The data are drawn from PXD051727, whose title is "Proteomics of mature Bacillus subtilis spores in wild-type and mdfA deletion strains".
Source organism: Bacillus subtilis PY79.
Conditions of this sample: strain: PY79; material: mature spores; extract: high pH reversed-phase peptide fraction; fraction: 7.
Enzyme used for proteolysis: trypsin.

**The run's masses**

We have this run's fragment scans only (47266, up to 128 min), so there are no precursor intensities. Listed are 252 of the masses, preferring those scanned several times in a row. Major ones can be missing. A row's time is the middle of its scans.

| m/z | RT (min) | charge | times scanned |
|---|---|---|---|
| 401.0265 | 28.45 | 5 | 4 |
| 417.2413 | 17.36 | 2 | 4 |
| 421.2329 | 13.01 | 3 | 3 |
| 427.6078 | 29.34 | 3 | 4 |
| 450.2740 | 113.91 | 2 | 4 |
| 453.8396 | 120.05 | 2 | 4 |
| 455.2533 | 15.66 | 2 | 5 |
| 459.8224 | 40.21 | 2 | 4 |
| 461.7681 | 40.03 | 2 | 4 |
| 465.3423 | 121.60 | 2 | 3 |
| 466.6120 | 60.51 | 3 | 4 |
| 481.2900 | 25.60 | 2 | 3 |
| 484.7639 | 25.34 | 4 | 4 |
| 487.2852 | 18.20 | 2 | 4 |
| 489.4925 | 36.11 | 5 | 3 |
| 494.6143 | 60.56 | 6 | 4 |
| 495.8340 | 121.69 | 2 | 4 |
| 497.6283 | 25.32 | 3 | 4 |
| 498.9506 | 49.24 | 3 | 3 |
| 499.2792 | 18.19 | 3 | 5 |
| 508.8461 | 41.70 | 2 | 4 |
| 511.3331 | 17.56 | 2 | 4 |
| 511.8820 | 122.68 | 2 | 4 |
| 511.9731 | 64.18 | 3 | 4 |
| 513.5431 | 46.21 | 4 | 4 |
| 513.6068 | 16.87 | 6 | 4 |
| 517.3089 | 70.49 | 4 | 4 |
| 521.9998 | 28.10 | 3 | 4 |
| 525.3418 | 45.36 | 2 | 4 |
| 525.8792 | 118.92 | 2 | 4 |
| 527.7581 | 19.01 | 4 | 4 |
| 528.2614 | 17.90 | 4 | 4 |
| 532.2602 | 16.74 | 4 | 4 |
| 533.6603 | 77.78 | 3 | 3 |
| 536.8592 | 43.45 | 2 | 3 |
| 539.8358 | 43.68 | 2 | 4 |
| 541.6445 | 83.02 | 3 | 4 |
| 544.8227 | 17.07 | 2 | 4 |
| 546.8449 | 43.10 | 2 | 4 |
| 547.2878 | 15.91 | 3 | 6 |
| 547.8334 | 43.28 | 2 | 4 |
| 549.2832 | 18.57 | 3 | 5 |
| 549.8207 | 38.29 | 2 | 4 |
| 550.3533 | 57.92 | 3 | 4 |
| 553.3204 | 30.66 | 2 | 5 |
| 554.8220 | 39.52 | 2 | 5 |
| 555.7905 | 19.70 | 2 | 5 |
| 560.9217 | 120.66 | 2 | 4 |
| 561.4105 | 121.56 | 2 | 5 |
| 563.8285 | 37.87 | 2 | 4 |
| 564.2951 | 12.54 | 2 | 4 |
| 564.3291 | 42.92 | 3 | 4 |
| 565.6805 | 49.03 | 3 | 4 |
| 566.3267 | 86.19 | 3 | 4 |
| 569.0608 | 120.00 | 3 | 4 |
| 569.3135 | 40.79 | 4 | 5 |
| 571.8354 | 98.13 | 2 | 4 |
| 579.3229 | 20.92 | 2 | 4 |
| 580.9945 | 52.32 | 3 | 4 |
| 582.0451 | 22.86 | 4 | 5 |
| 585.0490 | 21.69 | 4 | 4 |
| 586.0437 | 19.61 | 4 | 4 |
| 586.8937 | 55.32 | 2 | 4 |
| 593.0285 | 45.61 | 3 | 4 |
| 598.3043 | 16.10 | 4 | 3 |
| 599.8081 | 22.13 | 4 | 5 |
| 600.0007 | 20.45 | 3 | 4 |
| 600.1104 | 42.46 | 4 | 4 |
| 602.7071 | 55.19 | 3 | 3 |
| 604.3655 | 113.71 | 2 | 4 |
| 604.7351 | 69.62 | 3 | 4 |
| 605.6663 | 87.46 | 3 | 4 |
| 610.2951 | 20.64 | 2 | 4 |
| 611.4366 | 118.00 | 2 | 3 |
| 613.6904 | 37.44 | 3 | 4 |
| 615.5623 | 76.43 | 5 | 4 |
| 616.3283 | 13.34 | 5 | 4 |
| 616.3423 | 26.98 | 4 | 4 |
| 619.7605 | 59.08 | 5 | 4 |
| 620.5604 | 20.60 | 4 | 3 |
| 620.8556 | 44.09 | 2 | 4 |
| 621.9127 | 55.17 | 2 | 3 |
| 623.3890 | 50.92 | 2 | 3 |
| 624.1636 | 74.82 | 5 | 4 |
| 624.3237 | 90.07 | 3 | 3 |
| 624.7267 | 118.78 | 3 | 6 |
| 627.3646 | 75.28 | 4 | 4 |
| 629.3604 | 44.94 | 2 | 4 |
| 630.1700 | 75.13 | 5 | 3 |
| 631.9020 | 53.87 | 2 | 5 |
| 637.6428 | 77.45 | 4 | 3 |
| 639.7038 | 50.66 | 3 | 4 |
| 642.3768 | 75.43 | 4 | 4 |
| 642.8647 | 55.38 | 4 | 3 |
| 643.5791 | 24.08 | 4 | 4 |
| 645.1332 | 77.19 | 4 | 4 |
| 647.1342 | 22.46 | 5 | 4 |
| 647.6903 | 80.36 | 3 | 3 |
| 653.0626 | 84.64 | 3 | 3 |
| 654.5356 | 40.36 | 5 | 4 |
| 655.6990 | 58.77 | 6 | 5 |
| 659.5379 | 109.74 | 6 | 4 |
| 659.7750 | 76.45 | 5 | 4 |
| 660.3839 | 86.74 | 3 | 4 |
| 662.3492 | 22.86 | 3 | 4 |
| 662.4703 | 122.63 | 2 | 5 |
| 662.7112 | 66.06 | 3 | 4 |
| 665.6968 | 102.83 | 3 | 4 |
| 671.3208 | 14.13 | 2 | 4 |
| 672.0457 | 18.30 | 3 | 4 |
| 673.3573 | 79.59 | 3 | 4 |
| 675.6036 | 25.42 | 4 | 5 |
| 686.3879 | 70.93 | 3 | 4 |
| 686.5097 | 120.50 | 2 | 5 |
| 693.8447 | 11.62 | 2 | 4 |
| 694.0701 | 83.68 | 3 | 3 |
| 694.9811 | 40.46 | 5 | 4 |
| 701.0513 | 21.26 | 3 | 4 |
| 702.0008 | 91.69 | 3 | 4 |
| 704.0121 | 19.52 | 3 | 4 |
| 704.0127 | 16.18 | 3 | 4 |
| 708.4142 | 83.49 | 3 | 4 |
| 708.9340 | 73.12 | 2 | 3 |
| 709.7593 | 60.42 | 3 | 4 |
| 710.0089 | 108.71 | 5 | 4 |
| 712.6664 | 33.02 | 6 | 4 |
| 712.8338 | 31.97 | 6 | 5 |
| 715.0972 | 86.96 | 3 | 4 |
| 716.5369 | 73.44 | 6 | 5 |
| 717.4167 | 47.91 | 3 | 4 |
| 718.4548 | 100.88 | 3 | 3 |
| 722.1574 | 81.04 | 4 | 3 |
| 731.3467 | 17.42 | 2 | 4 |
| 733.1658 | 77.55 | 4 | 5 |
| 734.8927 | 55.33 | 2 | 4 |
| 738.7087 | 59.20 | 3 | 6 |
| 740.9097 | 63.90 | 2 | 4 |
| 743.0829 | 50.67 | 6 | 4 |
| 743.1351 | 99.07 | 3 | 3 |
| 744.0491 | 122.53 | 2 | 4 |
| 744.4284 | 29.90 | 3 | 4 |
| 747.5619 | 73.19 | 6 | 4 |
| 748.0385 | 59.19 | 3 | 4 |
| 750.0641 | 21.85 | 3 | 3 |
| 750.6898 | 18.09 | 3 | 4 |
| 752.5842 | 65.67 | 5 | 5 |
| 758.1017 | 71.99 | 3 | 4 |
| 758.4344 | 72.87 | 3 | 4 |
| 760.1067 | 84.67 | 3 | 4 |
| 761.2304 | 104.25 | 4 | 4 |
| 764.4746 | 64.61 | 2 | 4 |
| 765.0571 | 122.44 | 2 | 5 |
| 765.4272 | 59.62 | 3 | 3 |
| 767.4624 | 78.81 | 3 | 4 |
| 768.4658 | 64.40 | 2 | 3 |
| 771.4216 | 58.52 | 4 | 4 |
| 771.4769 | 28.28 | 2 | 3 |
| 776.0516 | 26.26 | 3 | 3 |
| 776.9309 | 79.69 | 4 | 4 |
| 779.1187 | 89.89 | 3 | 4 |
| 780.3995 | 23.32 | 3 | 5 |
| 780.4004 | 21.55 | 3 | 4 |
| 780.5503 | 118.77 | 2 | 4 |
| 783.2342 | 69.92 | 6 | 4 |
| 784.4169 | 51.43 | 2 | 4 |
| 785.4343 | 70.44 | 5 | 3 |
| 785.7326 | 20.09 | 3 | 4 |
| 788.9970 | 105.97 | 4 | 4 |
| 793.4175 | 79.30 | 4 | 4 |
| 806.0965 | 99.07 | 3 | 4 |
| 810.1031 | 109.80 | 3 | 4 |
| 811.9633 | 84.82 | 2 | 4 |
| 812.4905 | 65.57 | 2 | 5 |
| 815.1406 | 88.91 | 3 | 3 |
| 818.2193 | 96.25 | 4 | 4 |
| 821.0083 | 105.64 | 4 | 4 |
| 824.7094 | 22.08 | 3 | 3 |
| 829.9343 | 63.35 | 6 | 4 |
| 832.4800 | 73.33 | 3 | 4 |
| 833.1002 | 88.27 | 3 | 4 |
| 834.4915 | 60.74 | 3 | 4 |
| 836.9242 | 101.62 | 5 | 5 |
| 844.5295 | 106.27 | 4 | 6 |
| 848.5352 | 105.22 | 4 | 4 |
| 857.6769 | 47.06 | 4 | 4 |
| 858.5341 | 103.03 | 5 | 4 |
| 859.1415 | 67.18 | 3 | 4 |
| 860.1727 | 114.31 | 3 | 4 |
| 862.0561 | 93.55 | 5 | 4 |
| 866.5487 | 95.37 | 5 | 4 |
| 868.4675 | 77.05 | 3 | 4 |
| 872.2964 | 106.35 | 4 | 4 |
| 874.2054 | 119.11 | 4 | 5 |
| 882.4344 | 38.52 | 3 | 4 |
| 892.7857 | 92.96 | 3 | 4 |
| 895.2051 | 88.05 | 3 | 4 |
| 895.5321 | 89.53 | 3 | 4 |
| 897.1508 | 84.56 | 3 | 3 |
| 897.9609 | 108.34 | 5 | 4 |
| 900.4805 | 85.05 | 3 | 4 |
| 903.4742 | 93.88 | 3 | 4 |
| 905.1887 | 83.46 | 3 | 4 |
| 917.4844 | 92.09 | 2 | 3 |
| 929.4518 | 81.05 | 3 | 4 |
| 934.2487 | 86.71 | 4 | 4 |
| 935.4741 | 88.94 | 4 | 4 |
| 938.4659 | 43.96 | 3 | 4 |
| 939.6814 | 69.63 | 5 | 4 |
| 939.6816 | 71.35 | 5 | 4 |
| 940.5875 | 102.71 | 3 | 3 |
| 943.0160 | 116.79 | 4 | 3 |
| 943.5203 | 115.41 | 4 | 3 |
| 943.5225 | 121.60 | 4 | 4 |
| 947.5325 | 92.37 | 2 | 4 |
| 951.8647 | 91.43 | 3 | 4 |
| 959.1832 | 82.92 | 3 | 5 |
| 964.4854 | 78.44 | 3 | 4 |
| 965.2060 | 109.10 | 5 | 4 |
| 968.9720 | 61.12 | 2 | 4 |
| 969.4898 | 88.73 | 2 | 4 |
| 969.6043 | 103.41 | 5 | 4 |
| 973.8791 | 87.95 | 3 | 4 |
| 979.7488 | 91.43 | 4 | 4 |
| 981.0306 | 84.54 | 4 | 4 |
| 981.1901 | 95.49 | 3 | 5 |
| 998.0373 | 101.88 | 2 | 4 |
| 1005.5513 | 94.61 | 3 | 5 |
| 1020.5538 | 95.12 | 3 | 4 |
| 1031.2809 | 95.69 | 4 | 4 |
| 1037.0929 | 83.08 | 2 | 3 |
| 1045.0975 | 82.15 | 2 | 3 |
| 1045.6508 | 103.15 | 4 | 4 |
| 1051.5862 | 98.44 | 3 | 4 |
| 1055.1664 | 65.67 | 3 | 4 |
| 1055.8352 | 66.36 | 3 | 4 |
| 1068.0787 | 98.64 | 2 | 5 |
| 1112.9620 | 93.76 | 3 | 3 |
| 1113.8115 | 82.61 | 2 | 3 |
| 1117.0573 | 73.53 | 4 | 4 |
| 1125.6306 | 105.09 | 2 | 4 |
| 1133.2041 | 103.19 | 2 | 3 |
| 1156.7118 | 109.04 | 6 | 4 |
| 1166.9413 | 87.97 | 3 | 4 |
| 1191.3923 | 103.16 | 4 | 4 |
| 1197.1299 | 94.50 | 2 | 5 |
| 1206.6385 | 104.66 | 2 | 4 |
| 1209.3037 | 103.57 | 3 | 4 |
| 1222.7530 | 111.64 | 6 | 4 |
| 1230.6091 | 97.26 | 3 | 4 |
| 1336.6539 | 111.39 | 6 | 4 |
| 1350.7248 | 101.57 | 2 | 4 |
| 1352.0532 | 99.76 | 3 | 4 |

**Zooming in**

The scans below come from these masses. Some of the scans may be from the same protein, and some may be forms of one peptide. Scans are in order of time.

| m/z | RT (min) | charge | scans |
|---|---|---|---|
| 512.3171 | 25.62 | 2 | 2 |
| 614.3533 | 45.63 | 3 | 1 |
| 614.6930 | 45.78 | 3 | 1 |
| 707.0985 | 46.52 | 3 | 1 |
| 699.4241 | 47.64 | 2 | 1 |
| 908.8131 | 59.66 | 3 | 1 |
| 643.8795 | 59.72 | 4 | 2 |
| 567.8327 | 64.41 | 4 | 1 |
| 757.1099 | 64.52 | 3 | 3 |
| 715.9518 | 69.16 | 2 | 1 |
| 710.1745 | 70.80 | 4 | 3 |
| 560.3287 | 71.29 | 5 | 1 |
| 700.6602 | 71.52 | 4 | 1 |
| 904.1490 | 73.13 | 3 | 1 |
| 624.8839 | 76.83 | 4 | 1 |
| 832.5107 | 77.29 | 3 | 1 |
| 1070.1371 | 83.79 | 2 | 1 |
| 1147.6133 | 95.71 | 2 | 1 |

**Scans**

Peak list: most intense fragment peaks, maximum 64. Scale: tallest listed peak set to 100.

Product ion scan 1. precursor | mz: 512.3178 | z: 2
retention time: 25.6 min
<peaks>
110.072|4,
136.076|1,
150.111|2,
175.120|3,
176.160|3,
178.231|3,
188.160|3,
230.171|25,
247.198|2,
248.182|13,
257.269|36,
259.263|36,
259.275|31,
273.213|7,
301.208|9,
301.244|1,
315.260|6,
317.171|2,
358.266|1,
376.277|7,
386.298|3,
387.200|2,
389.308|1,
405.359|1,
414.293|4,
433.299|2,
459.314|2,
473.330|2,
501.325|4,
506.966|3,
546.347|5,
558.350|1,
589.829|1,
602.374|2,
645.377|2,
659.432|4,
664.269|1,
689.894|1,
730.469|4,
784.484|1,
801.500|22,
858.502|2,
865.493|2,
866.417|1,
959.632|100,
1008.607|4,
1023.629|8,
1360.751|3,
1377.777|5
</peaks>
Top hit: unassigned

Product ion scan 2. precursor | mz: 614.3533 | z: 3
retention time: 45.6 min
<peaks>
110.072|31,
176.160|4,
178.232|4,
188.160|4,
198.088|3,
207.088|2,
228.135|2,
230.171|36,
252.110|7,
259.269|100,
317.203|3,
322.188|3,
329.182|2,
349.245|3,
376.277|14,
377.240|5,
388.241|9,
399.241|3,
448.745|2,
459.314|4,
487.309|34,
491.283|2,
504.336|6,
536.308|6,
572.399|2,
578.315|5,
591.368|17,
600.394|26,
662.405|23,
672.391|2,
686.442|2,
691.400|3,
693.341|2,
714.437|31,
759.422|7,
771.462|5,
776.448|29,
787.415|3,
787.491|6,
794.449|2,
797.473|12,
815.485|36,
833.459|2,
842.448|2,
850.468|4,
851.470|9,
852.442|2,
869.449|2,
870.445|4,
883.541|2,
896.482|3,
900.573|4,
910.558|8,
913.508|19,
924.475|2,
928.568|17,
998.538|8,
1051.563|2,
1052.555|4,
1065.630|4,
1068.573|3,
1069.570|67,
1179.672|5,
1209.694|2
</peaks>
Top hit: [TMT6plex]-SAVINTLHNASQK[TMT6plex] (90%)
Source protein: tRNA N6-adenosine threonylcarbamoyltransferase (tsaD, O05518)
Interpreted peaks: 110.072 imm(H), 228.135 int. IN, 230.171 whole tag, 252.110 int. HN, 317.203 b1, 329.182 int. INT, 376.277 y1, 388.241 b2, 448.745 y6-NH3²⁺, 459.314 a3, 487.309 b3, 504.336 y2, 572.399 a4, 591.368 y3, 600.394 b4, 662.405 y4, 686.442 a5, 714.437 b5, 759.422 y5-NH3, 776.448 y5, 787.491 a6, 797.473 b6-H2O, 815.485 b6, 896.482 y6-NH3, 900.573 a7, 910.558 b7-H2O, 913.508 y6, 928.568 b7, 1065.630 b8, 1179.672 b9
Further peaks fit a co-eluting peptide: [TMT6plex]-FGGSIC[Carbamidomethyl]K[TMT6plex] (2+), giving 491.283 b3, 536.308 y2, 578.315 b4, 691.400 b5, 850.468 y6

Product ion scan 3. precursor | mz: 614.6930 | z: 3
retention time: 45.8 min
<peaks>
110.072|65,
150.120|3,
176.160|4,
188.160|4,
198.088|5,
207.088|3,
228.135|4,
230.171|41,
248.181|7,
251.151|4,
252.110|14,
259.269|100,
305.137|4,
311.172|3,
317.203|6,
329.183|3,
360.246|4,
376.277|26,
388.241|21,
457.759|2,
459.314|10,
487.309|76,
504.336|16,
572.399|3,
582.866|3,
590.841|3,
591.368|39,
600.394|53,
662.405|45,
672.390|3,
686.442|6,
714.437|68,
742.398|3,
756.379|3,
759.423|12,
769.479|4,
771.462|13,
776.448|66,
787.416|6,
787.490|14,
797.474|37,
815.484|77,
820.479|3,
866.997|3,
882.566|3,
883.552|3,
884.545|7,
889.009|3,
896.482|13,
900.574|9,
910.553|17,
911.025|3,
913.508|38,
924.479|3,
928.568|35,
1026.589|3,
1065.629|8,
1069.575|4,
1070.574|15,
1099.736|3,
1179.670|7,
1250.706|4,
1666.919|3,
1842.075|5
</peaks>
Top hit: [TMT6plex]-SAVINTLHNASQK[TMT6plex] selected as M+1 (99%)
Source protein: tRNA N6-adenosine threonylcarbamoyltransferase (tsaD, O05518)
Interpreted peaks: 110.072 imm(H), 228.135 int. IN, 230.171 whole tag, 251.151 int. LH, 252.110 int. HN, 311.172 int. INT-H2O, 317.203 b1, 329.183 int. INT, 360.246 a2, 376.277 y1, 388.241 b2, 459.314 a3, 487.309 b3, 504.336 y2, 572.399 a4, 591.368 y3, 600.394 b4, 662.405 y4, 686.442 a5, 714.437 b5, 759.423 y5-NH3, 776.448 y5, 787.490 a6, 797.474 b6-H2O, 815.484 b6, 896.482 y6-NH3, 900.574 a7, 910.553 b7-H2O, 913.508 y6, 928.568 b7, 1026.589 y7, 1065.629 b8, 1179.670 b9, 1250.706 b10

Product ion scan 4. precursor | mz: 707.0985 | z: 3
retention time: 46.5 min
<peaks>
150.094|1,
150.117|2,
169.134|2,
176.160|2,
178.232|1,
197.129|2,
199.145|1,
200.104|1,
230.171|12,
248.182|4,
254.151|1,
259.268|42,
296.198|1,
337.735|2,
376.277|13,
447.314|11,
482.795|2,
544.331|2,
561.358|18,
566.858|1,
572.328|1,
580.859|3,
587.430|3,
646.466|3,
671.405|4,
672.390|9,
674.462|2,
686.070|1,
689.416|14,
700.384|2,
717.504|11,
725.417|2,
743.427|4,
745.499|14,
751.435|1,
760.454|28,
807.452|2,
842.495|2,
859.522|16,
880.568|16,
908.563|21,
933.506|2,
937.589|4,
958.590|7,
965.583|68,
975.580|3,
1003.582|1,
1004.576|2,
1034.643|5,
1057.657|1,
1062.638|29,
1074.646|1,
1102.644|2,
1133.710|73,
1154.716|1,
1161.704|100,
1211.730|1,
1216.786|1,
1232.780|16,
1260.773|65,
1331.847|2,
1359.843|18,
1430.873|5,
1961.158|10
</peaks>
Top hit: [TMT6plex]-K[TMT6plex]SAYGPVVVAQNAK[TMT6plex] (99%)
Source protein: Pyruvate kinase (pyk, P80885)
Interpreted peaks: 169.134 int. PV-CO, 197.129 int. PV, 199.145 int. VV, 200.104 int. AQ, 230.171 whole tag, 254.151 int. GPV, 296.198 int. PVV, 337.735 b2²⁺, 376.277 y1, 447.314 y2, 544.331 y3-NH3, 561.358 y3, 587.430 b1, 646.466 a2, 671.405 y4-H2O, 672.390 y4-NH3, 674.462 b2, 689.416 y4, 717.504 a3, 743.427 y5-NH3, 745.499 b3, 760.454 y5, 842.495 y6-NH3, 859.522 y6, 880.568 a4, 908.563 b4, 937.589 a5, 958.590 y7, 965.583 b5, 1034.643 a6, 1057.657 y8, 1062.638 b6, 1133.710 a7, 1154.716 y9, 1161.704 b7, 1211.730 y10, 1232.780 a8, 1260.773 b8, 1331.847 a9, 1359.843 b9, 1430.873 b10

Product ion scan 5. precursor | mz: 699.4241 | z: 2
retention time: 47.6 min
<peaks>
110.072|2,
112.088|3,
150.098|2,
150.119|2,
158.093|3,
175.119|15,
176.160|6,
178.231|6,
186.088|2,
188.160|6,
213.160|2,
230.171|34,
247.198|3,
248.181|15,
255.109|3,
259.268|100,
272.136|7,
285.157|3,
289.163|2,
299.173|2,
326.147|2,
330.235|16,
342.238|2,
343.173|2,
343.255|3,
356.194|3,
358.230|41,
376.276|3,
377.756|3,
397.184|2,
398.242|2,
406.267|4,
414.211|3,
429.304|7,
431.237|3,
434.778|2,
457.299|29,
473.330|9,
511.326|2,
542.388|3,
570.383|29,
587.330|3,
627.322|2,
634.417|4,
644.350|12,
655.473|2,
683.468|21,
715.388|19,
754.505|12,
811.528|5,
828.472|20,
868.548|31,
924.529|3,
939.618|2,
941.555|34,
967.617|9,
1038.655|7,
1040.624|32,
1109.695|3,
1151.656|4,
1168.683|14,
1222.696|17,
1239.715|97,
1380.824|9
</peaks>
Top hit: [TMT6plex]-QVLLAGGVAANR (99%)
Source protein: tRNA N6-adenosine threonylcarbamoyltransferase (tsaD, O05518)
Interpreted peaks: 112.088 imm(R-NH3), 158.093 y1-NH3, 175.119 y1, 186.088 int. AN, 213.160 int. VL, 230.171 whole tag, 272.136 y2-NH3, 285.157 int. AGGV, 289.163 y2, 299.173 int. LAGG, 330.235 a1, 343.173 y3-NH3, 356.194 int. VAAN, 358.230 b1, 414.211 y4-NH3, 429.304 a2, 431.237 y4, 457.299 b2, 542.388 a3, 570.383 b3, 587.330 y6, 627.322 y7-NH3, 644.350 y7, 655.473 a4, 683.468 b4, 715.388 y8, 754.505 b5, 811.528 b6, 828.472 y9, 868.548 b7, 924.529 y10-NH3, 939.618 a8, 941.555 y10, 967.617 b8, 1038.655 b9, 1040.624 y11, 1109.695 b10

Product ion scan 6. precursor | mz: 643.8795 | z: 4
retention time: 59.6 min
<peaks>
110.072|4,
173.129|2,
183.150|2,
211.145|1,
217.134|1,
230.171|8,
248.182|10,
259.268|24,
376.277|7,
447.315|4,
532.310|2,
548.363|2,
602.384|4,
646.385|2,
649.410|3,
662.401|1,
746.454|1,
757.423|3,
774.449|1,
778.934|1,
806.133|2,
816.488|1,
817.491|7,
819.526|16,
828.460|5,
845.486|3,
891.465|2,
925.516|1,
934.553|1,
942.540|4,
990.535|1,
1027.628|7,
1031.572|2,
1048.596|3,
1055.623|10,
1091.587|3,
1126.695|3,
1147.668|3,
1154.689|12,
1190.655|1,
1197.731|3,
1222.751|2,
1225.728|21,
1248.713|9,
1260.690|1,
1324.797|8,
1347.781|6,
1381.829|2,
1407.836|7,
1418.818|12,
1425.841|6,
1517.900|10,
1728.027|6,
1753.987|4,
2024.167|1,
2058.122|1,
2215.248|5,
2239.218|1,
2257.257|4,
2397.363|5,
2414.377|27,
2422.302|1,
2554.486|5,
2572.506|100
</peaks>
Top hit: [TMT6plex]-YRPQAPIVAVTVNDSISRK[TMT6plex] (99%)
Source protein: Pyruvate kinase (pyk, P80885)
Interpreted peaks: 183.150 int. PI-CO, 211.145 int. PI, 230.171 whole tag, 376.277 y1, 532.310 b2-NH3, 602.384 y3-NH3, 646.385 b3, 746.454 a4, 757.423 b4-NH3, 774.449 b4, 817.491 a5, 819.526 y5, 828.460 b5-NH3, 845.486 b5, 925.516 b6-NH3, 934.553 y6, 942.540 b6, 1027.628 a7, 1031.572 y7-NH3, 1048.596 y7, 1055.623 b7, 1126.695 a8, 1147.668 y8, 1154.689 b8, 1197.731 a9, 1225.728 b9, 1248.713 y9, 1324.797 b10, 1347.781 y10, 1407.836 b11-H2O, 1418.818 y11, 1425.841 b11, 1517.900 y12, 1728.027 y14, 1753.987 b14, 2024.167 y17, 2572.506 precursor

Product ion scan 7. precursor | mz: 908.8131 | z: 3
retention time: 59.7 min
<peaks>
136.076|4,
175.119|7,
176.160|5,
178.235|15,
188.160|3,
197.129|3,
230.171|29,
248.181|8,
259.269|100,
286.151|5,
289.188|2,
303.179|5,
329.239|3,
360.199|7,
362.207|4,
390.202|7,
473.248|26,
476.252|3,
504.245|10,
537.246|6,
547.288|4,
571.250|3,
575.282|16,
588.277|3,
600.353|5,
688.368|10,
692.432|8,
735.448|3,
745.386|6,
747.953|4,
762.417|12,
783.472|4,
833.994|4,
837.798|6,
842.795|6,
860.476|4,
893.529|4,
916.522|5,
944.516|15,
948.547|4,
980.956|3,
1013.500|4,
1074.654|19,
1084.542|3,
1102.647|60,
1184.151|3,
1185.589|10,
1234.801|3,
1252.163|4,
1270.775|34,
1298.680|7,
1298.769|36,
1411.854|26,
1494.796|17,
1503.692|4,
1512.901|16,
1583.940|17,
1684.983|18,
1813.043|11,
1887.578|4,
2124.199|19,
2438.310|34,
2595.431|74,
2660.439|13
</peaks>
Top hit: [TMT6plex]-C[Carbamidomethyl]NALGK[TMT6plex]PVITATQM[Oxidation]LDSM[Oxidation]QR (99%)
Source protein: Pyruvate kinase (pyk, P80885)
Interpreted peaks: 175.119 y1, 230.171 whole tag, 286.151 y2-NH3, 303.179 y2, 362.207 a1, 390.202 b1, 473.248 y4-CH4SO, 476.252 a2, 504.245 b2, 537.246 y4, 547.288 a3, 571.250 y9²⁺, 575.282 b3, 588.277 y5-CH4SO, 600.353 b7²⁺, 688.368 b4, 745.386 b5, 747.953 b10-H2O²⁺, 783.472 b11-H2O²⁺, 833.994 b12-H2O²⁺, 1074.654 a6, 1102.647 b6, 1270.775 a8, 1298.769 b8, 1411.854 b9, 1512.901 b10, 1583.940 b11, 1684.983 b12, 1813.043 b13, 2124.199 b16-CH4SO

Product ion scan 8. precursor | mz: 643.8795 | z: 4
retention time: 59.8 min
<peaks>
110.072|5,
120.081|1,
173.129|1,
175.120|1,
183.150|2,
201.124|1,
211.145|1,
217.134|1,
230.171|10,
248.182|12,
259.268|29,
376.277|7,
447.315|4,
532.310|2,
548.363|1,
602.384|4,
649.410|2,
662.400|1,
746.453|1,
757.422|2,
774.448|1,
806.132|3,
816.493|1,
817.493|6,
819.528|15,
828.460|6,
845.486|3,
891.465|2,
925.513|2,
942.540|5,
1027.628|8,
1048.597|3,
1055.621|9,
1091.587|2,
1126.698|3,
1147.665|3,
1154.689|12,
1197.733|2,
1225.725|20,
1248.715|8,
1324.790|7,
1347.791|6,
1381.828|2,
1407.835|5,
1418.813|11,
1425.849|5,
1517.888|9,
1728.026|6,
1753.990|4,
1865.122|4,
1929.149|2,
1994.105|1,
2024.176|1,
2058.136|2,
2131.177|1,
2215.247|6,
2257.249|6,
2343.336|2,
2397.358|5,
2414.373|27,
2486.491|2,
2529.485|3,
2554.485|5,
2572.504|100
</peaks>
Same precursor as scan 6 and at about the same time. Shared peaks include that scan's y7, y8, y9, y10, y11, y12, y14 and y17.
Top hit: [TMT6plex]-YRPQAPIVAVTVNDSISRK[TMT6plex] (99%)
Source protein: Pyruvate kinase (pyk, P80885)
Interpreted peaks: 230.171 whole tag, 376.277 y1, 532.310 b2-NH3, 602.384 y3-NH3, 746.453 a4, 757.422 b4-NH3, 774.448 b4, 817.493 a5, 819.528 y5, 828.460 b5-NH3, 845.486 b5, 925.513 b6-NH3, 942.540 b6, 1027.628 a7, 1048.597 y7, 1055.621 b7, 1126.698 a8, 1147.665 y8, 1154.689 b8, 1197.733 a9, 1225.725 b9, 1248.715 y9, 1324.790 b10, 1347.791 y10, 1407.835 b11-H2O, 1418.813 y11, 1425.849 b11, 1517.888 y12, 1728.026 y14, 1753.990 b14, 2024.176 y17, 2572.504 precursor

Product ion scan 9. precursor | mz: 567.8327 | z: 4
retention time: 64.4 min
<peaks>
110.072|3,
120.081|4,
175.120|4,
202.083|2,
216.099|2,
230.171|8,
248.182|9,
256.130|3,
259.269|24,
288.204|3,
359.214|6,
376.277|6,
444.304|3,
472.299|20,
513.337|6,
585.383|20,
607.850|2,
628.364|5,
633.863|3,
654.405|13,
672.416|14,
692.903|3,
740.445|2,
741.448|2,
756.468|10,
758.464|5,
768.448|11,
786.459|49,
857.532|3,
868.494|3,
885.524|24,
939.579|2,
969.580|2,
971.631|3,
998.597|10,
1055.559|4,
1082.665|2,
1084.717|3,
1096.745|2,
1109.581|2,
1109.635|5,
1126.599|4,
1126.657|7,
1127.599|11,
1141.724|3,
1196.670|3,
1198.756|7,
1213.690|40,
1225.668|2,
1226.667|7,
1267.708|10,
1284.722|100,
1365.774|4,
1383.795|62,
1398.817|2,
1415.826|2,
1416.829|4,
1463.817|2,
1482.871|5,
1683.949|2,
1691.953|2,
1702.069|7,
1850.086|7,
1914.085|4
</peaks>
Top hit: [TMT6plex]-EIISNVVASQIESHK[TMT6plex]R (99%)
Source protein: tRNA N6-adenosine threonylcarbamoyltransferase (tsaD, O05518)
Interpreted peaks: 110.072 imm(H), 175.120 y1, 202.083 int. SN, 216.099 int. SQ, 230.171 whole tag, 359.214 b1, 444.304 a2, 472.299 b2, 585.383 b3, 633.863 y9-H2O²⁺, 654.405 b4-H2O, 672.416 b4, 756.468 y4, 758.464 a5, 768.448 b5-H2O, 786.459 b5, 857.532 a6, 868.494 b6-NH3, 885.524 b6, 998.597 y6, 1109.635 y7-NH3, 1126.657 y7, 1196.670 y8-NH3, 1213.690 y8, 1267.708 y9-NH3, 1284.722 y9, 1482.871 y11, 1683.949 y13

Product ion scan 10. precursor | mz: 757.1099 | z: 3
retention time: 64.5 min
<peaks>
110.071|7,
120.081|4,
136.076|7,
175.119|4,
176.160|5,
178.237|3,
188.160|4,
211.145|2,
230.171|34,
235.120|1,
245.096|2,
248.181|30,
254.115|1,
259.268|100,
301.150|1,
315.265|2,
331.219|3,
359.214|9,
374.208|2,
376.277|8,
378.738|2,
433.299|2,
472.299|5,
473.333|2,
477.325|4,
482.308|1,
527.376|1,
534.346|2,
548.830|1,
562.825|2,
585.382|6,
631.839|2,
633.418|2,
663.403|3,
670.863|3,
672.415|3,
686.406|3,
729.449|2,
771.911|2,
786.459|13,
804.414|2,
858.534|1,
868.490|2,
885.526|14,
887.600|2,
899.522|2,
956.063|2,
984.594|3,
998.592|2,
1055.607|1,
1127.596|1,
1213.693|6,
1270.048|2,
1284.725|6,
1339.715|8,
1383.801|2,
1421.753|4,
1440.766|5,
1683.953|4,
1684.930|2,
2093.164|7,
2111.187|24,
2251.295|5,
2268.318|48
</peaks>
Top hit: [TMT6plex]-EIISNVVASQIESHK[TMT6plex]R selected as M+1 (99%)
Source protein: tRNA N6-adenosine threonylcarbamoyltransferase (tsaD, O05518)
Interpreted peaks: 110.071 imm(H), 175.119 y1, 230.171 whole tag, 301.150 int. SNV, 331.219 a1, 359.214 b1, 378.738 y4²⁺, 472.299 b2, 585.382 b3, 672.415 b4, 786.459 b5, 885.526 b6, 984.594 b7, 998.592 y6, 1213.693 y8, 1284.725 y9, 1383.801 b11, 1683.953 y13, 2268.318 precursor

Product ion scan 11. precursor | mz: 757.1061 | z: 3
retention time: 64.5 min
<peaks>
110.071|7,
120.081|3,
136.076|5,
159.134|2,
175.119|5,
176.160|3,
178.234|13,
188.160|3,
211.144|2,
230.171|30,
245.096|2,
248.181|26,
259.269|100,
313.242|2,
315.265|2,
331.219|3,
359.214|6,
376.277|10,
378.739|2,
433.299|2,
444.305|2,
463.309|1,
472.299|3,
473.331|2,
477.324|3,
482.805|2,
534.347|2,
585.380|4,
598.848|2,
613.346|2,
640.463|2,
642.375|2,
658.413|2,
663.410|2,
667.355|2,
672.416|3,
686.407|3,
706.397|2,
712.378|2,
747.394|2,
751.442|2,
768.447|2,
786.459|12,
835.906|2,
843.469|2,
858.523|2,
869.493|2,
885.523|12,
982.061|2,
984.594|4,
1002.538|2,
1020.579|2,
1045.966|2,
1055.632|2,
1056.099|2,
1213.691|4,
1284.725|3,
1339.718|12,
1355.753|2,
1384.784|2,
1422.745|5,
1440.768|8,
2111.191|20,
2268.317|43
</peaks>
Top hit: [TMT6plex]-EIISNVVASQIESHK[TMT6plex]R selected as M+1 (99%)
Source protein: tRNA N6-adenosine threonylcarbamoyltransferase (tsaD, O05518)
Interpreted peaks: 110.071 imm(H), 175.119 y1, 230.171 whole tag, 331.219 a1, 359.214 b1, 378.739 y4²⁺, 444.305 a2, 472.299 b2, 585.380 b3, 672.416 b4, 768.447 b5-H2O, 786.459 b5, 885.523 b6, 984.594 b7, 1055.632 b8, 1213.691 y8, 1284.725 y9, 2268.317 precursor

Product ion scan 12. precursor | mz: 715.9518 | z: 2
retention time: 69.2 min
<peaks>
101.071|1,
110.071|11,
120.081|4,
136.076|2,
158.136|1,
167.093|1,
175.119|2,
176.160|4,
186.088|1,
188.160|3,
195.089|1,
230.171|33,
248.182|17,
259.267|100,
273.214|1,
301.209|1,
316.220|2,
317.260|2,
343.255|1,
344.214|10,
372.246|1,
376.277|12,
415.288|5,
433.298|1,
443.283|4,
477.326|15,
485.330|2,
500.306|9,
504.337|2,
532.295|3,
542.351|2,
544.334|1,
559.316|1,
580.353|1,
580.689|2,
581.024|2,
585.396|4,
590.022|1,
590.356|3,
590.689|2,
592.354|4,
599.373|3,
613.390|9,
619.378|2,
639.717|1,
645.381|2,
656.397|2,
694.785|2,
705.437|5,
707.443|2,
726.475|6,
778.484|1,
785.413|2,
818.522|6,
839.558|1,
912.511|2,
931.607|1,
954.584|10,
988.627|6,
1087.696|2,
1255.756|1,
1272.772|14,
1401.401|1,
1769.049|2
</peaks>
Top hit: [TMT6plex]-NVGILLDTK[TMT6plex] (99%)
Source protein: Pyruvate kinase (pyk, P80885)
Interpreted peaks: 230.171 whole tag, 316.220 a1, 344.214 b1, 376.277 y1, 415.288 a2, 443.283 b2, 477.326 y2, 500.306 b3, 585.396 a4, 592.354 y3, 613.390 b4, 705.437 y4, 707.443 precursor-NH3²⁺, 726.475 b5, 818.522 y5, 839.558 b6, 931.607 y6, 954.584 b7, 988.627 y7, 1087.696 y8

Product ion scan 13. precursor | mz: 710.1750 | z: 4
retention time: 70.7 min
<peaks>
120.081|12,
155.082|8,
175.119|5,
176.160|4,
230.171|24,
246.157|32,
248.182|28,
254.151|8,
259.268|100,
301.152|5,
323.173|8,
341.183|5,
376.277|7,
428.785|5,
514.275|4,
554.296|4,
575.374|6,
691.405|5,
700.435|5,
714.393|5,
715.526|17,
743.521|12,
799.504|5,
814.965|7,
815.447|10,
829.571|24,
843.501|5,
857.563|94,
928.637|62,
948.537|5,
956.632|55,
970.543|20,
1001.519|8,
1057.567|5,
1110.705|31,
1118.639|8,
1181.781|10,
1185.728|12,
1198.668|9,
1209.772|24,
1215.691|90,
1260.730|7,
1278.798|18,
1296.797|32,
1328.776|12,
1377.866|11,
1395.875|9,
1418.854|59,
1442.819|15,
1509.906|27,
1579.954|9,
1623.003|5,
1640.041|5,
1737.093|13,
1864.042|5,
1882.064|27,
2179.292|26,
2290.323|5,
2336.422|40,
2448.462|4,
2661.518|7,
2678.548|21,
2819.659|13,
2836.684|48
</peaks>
Top hit: [TMT6plex]-K[TMT6plex]GVNVPGVSVNLPGITEK[TMT6plex]DAR (99%)
Source protein: Pyruvate kinase (pyk, P80885)
Interpreted peaks: 155.082 int. PG, 175.119 y1, 230.171 whole tag, 246.157 y2, 254.151 int. VPG, 301.152 int. SVN, 341.183 int. PGVS, 554.296 int. PGVSVN, 700.435 y4-H2O, 715.526 a3, 743.521 b3, 814.965 y13²⁺, 829.571 a4, 857.563 b4, 928.637 a5, 948.537 y6, 956.632 b5, 1110.705 b7, 1118.639 y8, 1181.781 a8, 1198.668 y9-NH3, 1209.772 b8, 1215.691 y9, 1278.798 b9-H2O, 1296.797 b9, 1328.776 y10, 1377.866 b10-H2O, 1395.875 b10, 1442.819 y11, 1509.906 b11, 1623.003 b12, 1864.042 y16-H2O, 1882.064 y16

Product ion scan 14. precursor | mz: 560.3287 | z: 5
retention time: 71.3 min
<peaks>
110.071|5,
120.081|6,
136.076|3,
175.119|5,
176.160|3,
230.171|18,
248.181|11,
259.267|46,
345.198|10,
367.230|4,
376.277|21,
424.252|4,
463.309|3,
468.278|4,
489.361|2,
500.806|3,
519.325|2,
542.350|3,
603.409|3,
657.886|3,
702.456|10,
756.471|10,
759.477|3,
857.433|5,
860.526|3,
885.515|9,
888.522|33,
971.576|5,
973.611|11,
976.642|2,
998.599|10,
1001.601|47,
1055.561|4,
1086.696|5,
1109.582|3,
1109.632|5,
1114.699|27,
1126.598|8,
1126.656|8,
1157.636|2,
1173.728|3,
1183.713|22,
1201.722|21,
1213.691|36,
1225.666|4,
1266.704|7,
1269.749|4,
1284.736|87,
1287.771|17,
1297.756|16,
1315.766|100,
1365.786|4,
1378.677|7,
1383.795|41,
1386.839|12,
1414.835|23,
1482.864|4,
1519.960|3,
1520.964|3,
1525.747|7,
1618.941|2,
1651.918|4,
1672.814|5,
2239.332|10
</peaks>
Compared with scan 9, the neutral mass is about 529.31 Da heavier. Shared peaks include scan 9's y1, y4, y6, y7, y8, y9 and y11. Moved by the same mass: that scan's b1 to 888.522 (b4 here), b2 to 1001.601 (b5 here), b3 to 1114.699 (b6 here), b4 to 1201.722 (b7 here), b5 to 1315.766 (b8 here).
Top hit: [TMT6plex]-N[Deamidated]GK[TMT6plex]EIISNVVASQIESHK[TMT6plex]R (99%)
Source protein: tRNA N6-adenosine threonylcarbamoyltransferase (tsaD, O05518)
Interpreted peaks: 110.071 imm(H), 175.119 y1, 230.171 whole tag, 345.198 b1, 756.471 y4, 759.477 b3, 860.526 a4, 885.515 y5, 888.522 b4, 973.611 a5, 998.599 y6, 1001.601 b5, 1086.696 a6, 1109.632 y7-NH3, 1114.699 b6, 1126.656 y7, 1173.728 a7, 1183.713 b7-H2O, 1201.722 b7, 1213.691 y8, 1284.736 y9, 1287.771 a8, 1297.756 b8-H2O, 1315.766 b8, 1365.786 y10-H2O, 1383.795 y10, 1386.839 a9, 1414.835 b9, 1482.864 y11

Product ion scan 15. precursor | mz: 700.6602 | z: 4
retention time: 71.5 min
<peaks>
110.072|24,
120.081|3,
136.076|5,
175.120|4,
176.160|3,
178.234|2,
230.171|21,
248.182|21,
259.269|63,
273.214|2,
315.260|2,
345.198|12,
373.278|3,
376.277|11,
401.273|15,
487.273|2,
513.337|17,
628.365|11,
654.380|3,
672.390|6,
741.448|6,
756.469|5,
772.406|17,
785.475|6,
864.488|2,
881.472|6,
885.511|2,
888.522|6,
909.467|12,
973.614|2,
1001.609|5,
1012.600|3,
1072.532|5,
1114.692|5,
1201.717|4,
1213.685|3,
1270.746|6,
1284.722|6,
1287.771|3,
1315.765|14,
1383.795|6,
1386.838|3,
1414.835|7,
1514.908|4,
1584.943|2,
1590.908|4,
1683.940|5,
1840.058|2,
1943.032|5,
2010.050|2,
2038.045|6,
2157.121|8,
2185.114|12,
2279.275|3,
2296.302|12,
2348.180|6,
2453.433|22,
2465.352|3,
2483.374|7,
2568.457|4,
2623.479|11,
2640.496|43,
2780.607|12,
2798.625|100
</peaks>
Top hit: [TMT6plex]-N[Deamidated]GK[TMT6plex]EIISNVVASQIESHK[TMT6plex]R selected as M+2 (90%)
Source protein: tRNA N6-adenosine threonylcarbamoyltransferase (tsaD, O05518)
Interpreted peaks: 110.072 imm(H), 175.120 y1, 230.171 whole tag, 345.198 b1, 756.469 y4, 885.511 y5, 888.522 b4, 973.614 a5, 1001.609 b5, 1114.692 b6, 1201.717 b7, 1213.685 y8, 1284.722 y9, 1287.771 a8, 1315.765 b8, 1383.795 y10, 1386.838 a9, 1414.835 b9, 1584.943 b11, 1683.940 y13, 2453.433 y18

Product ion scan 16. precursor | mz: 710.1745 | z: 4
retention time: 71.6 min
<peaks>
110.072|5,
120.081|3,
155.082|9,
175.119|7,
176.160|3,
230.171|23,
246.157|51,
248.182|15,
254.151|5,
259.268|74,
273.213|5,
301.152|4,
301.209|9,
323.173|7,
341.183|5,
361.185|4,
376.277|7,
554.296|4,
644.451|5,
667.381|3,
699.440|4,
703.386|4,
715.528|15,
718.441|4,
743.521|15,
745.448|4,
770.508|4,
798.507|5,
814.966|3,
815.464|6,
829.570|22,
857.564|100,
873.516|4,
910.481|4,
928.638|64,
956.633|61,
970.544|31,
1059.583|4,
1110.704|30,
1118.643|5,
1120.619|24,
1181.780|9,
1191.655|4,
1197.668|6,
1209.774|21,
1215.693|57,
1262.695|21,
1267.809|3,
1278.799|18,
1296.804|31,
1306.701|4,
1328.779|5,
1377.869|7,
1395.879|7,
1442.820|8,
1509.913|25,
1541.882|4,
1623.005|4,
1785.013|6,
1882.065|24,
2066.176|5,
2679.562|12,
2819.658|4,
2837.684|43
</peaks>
The same precursor as scan 13. Shared peaks include that scan's y1, y2, y8, y9, y10, y11, y13²⁺ and y16.
Top hit: [TMT6plex]-K[TMT6plex]GVNVPGVSVNLPGITEK[TMT6plex]DAR (99%)
Source protein: Pyruvate kinase (pyk, P80885)
Interpreted peaks: 155.082 int. PG, 175.119 y1, 230.171 whole tag, 246.157 y2, 254.151 int. VPG, 301.152 int. SVN, 341.183 int. PGVS, 361.185 y3, 554.296 int. PGVSVN, 644.451 b2, 703.386 int. TEK[TMT6plex]D, 715.528 a3, 718.441 y4, 743.521 b3, 814.966 y13²⁺, 815.464 y13²⁺ isotope, 829.570 a4, 857.564 b4, 928.638 a5, 956.633 b5, 1110.704 b7, 1118.643 y8, 1181.780 a8, 1209.774 b8, 1215.693 y9, 1278.799 b9-H2O, 1296.804 b9, 1328.779 y10, 1377.869 b10-H2O, 1395.879 b10, 1442.820 y11, 1509.913 b11, 1541.882 y12, 1623.005 b12, 1785.013 y15, 1882.065 y16, 2837.684 precursor

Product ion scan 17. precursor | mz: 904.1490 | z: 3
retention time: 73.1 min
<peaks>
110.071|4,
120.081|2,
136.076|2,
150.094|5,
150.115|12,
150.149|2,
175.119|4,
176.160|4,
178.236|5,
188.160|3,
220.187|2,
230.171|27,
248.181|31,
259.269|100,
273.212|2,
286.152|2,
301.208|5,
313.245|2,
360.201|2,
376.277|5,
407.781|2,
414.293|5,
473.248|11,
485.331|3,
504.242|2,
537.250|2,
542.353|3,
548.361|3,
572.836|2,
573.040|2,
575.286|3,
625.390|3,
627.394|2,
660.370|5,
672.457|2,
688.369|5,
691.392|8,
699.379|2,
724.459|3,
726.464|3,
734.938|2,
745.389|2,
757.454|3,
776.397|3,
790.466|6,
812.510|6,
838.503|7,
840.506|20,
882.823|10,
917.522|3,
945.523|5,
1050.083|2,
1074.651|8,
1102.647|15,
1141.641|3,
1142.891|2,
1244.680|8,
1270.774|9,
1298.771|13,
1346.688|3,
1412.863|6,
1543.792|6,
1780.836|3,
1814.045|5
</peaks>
Top hit: [TMT6plex]-C[Carbamidomethyl]NALGK[TMT6plex]PVITATQMLDSM[Oxidation]QR selected as M+2 (80%) / [TMT6plex]-C[Carbamidomethyl]NALGK[TMT6plex]PVITATQM[Oxidation]LDSMQR selected as M+2 (5%)
The doubt is over which residue is modified.
Source protein: Pyruvate kinase (pyk, P80885)
Interpreted peaks (top candidate): 175.119 y1, 230.171 whole tag, 286.152 y2-NH3, 473.248 y4-CH4SO, 504.242 b2, 537.250 y4, 575.286 b3, 660.370 a4, 688.369 b4, 745.389 b5, 1074.651 a6, 1102.647 b6, 1270.774 a8, 1298.771 b8, 1346.688 y12-CH4SO

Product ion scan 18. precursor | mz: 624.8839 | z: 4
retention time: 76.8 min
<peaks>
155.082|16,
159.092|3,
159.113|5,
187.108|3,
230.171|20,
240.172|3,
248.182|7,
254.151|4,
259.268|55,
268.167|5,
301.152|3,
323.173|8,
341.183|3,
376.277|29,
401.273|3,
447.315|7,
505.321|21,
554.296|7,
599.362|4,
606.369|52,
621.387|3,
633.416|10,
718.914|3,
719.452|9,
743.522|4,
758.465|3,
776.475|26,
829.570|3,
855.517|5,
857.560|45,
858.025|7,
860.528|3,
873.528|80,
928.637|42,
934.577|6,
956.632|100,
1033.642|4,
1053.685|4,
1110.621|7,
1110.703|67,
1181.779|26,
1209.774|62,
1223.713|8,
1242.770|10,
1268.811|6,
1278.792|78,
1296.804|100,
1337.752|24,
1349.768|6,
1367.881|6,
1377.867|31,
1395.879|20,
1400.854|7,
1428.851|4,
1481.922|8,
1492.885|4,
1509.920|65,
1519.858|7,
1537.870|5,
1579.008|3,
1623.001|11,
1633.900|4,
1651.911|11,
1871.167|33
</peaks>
Top hit: [TMT6plex]-K[TMT6plex]GVNVPGVSVNLPGITEK[TMT6plex] selected as M+1 (99%)
Source protein: Pyruvate kinase (pyk, P80885)
Interpreted peaks: 155.082 int. PG, 159.113 int. VS-CO, 187.108 int. VS, 230.171 whole tag, 254.151 int. VPG, 268.167 int. LPG, 301.152 int. SVN, 341.183 int. PGVS, 376.277 y1, 505.321 y2, 554.296 int. PGVSVN, 606.369 y3, 719.452 y4, 743.522 b3, 758.465 y5-H2O, 776.475 y5, 829.570 a4, 855.517 y6-H2O, 857.560 b4, 860.528 b13²⁺, 873.528 y6, 928.637 a5, 956.632 b5, 1053.685 b6, 1110.703 b7, 1181.779 a8, 1209.774 b8, 1268.811 a9, 1278.792 b9-H2O, 1296.804 b9, 1367.881 a10, 1377.867 b10-H2O, 1395.879 b10, 1481.922 a11, 1492.885 b11-NH3, 1509.920 b11, 1623.001 b12

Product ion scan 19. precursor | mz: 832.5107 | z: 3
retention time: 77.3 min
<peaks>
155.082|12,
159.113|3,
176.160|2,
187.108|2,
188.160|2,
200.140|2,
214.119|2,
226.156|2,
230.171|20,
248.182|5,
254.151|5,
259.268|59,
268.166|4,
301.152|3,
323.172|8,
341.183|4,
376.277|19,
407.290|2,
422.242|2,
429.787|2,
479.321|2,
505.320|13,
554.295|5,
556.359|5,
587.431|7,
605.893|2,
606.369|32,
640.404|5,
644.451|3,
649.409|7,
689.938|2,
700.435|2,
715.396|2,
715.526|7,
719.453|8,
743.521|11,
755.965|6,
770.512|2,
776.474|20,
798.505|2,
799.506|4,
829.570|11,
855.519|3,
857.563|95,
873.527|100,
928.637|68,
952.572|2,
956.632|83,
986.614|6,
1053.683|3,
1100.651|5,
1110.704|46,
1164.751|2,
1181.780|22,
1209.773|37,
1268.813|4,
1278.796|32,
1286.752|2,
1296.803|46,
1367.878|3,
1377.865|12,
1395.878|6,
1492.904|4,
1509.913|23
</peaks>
Compared with scan 16, this peptide measures about 342.16 Da lighter. Recurring here: that scan's b3, b4, b5, b7, b8, b9, b10 and b11. Shifted by that mass: scan 16's y4 to 376.277 (y1 here), y8 to 776.474 (y5 here), y9 to 873.527 (y6 here), y10 to 986.614 (y7 here), y11 to 1100.651 (y8 here).
Top hit: [TMT6plex]-K[TMT6plex]GVNVPGVSVNLPGITEK[TMT6plex] (99%)
Source protein: Pyruvate kinase (pyk, P80885)
Interpreted peaks: 155.082 int. PG, 159.113 int. VS-CO, 187.108 int. VS, 214.119 int. VN, 230.171 whole tag, 254.151 int. VPG, 268.166 int. LPG, 301.152 int. SVN, 341.183 int. PGVS, 376.277 y1, 505.320 y2, 554.295 int. PGVSVN, 587.431 b1, 606.369 y3, 644.451 b2, 715.526 a3, 719.453 y4, 743.521 b3, 776.474 y5, 829.570 a4, 855.519 y6-H2O, 857.563 b4, 873.527 y6, 928.637 a5, 956.632 b5, 986.614 y7, 1053.683 b6, 1100.651 y8, 1110.704 b7, 1181.780 a8, 1209.773 b8, 1268.813 a9, 1278.796 b9-H2O, 1286.752 y10, 1296.803 b9, 1367.878 a10, 1377.865 b10-H2O, 1395.878 b10, 1492.904 b11-NH3, 1509.913 b11

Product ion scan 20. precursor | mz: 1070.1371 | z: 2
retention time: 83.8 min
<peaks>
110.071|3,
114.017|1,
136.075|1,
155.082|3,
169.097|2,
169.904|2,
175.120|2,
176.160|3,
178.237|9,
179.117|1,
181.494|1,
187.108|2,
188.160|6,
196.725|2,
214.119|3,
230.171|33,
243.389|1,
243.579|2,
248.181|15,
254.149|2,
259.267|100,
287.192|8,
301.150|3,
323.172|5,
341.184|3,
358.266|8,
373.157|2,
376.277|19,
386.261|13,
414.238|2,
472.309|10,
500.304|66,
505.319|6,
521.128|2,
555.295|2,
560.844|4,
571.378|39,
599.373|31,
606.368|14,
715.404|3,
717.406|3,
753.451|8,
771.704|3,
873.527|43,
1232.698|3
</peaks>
Top hit: [TMT6plex]-GVNVPGVSVNLPGITEK[TMT6plex] selected as M+1 (99%)
Source protein: Pyruvate kinase (pyk, P80885)
Interpreted peaks: 155.082 int. PG, 169.097 int. VS-H2O, 187.108 int. VS, 214.119 int. VN, 230.171 whole tag, 254.149 int. VPG, 287.192 b1, 301.150 int. SVN, 341.184 int. PGVS, 358.266 a2, 376.277 y1, 386.261 b2, 414.238 int. SVNL, 472.309 a3, 500.304 b3, 505.319 y2, 571.378 a4, 599.373 b4, 606.368 y3, 753.451 b6, 873.527 y6

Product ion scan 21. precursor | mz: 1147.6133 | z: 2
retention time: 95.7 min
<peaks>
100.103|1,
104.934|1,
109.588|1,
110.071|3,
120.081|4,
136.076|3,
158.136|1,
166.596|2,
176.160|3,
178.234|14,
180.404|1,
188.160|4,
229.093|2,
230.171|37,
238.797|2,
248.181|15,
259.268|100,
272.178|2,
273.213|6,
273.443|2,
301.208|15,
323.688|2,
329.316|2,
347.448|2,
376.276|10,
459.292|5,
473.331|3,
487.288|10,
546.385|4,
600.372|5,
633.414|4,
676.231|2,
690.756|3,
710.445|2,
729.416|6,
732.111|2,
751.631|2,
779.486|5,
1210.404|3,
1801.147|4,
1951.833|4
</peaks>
Top hit: [TMT6plex]-AWLEEGSYNFSFSGLK[TMT6plex] selected as M+1 (75%)
Source protein: tRNA N6-adenosine threonylcarbamoyltransferase (tsaD, O05518), if the peptide is right
Interpreted peaks: 120.081 imm(F), 136.076 imm(Y), 230.171 whole tag, 273.213 a1, 301.208 b1, 376.276 y1, 459.292 a2, 487.288 b2, 546.385 y3, 600.372 b3, 633.414 y4, 729.416 b4

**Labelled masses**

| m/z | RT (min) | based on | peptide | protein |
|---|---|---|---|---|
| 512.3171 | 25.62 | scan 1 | no label | - |
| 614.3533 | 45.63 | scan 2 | [TMT6plex]-SAVINTLHNASQK[TMT6plex] | tsaD |
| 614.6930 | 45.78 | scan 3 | [TMT6plex]-SAVINTLHNASQK[TMT6plex] selected as M+1 | tsaD |
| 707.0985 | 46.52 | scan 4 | [TMT6plex]-K[TMT6plex]SAYGPVVVAQNAK[TMT6plex] | pyk |
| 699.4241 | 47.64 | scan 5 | [TMT6plex]-QVLLAGGVAANR | tsaD |
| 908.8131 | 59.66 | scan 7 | [TMT6plex]-C[Carbamidomethyl]NALGK[TMT6plex]PVITATQM[Oxidation]LDSM[Oxidation]QR | pyk |
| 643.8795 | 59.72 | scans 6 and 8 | [TMT6plex]-YRPQAPIVAVTVNDSISRK[TMT6plex] | pyk |
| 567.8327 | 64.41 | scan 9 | [TMT6plex]-EIISNVVASQIESHK[TMT6plex]R | tsaD |
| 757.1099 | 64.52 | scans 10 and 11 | [TMT6plex]-EIISNVVASQIESHK[TMT6plex]R selected as M+1 | tsaD |
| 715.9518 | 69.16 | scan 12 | [TMT6plex]-NVGILLDTK[TMT6plex] | pyk |
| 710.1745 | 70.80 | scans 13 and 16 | [TMT6plex]-K[TMT6plex]GVNVPGVSVNLPGITEK[TMT6plex]DAR | pyk |
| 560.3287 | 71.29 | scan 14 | [TMT6plex]-N[Deamidated]GK[TMT6plex]EIISNVVASQIESHK[TMT6plex]R | tsaD |
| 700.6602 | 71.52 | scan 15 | [TMT6plex]-N[Deamidated]GK[TMT6plex]EIISNVVASQIESHK[TMT6plex]R selected as M+2 | tsaD |
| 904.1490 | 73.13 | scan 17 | [TMT6plex]-C[Carbamidomethyl]NALGK[TMT6plex]PVITATQMLDSM[Oxidation]QR selected as M+2 (site uncertain) | pyk |
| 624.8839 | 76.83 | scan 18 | [TMT6plex]-K[TMT6plex]GVNVPGVSVNLPGITEK[TMT6plex] selected as M+1 | pyk |
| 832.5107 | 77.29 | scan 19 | [TMT6plex]-K[TMT6plex]GVNVPGVSVNLPGITEK[TMT6plex] | pyk |
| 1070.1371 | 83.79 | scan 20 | [TMT6plex]-GVNVPGVSVNLPGITEK[TMT6plex] selected as M+1 | pyk |
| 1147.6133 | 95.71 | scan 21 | [TMT6plex]-AWLEEGSYNFSFSGLK[TMT6plex] selected as M+1 (uncertain) | tsaD, if the peptide is right |

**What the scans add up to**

- Scans 2, 3, 5, 9, 10, 11, 14 and 15: 4 peptides of tRNA N6-adenosine threonylcarbamoyltransferase (tsaD, O05518). These scans cover residues 26-44, 220-232 and 268-279 of its 346 residues. Scan 21 may belong here too.
- Scans 4, 6, 7, 8, 12, 13, 16, 17, 18, 19 and 20: 7 peptides of Pyruvate kinase (pyk, P80885). These scans cover residues 60-68, 156-176, 267-286, 392-410 and 485-498 of its 585 residues.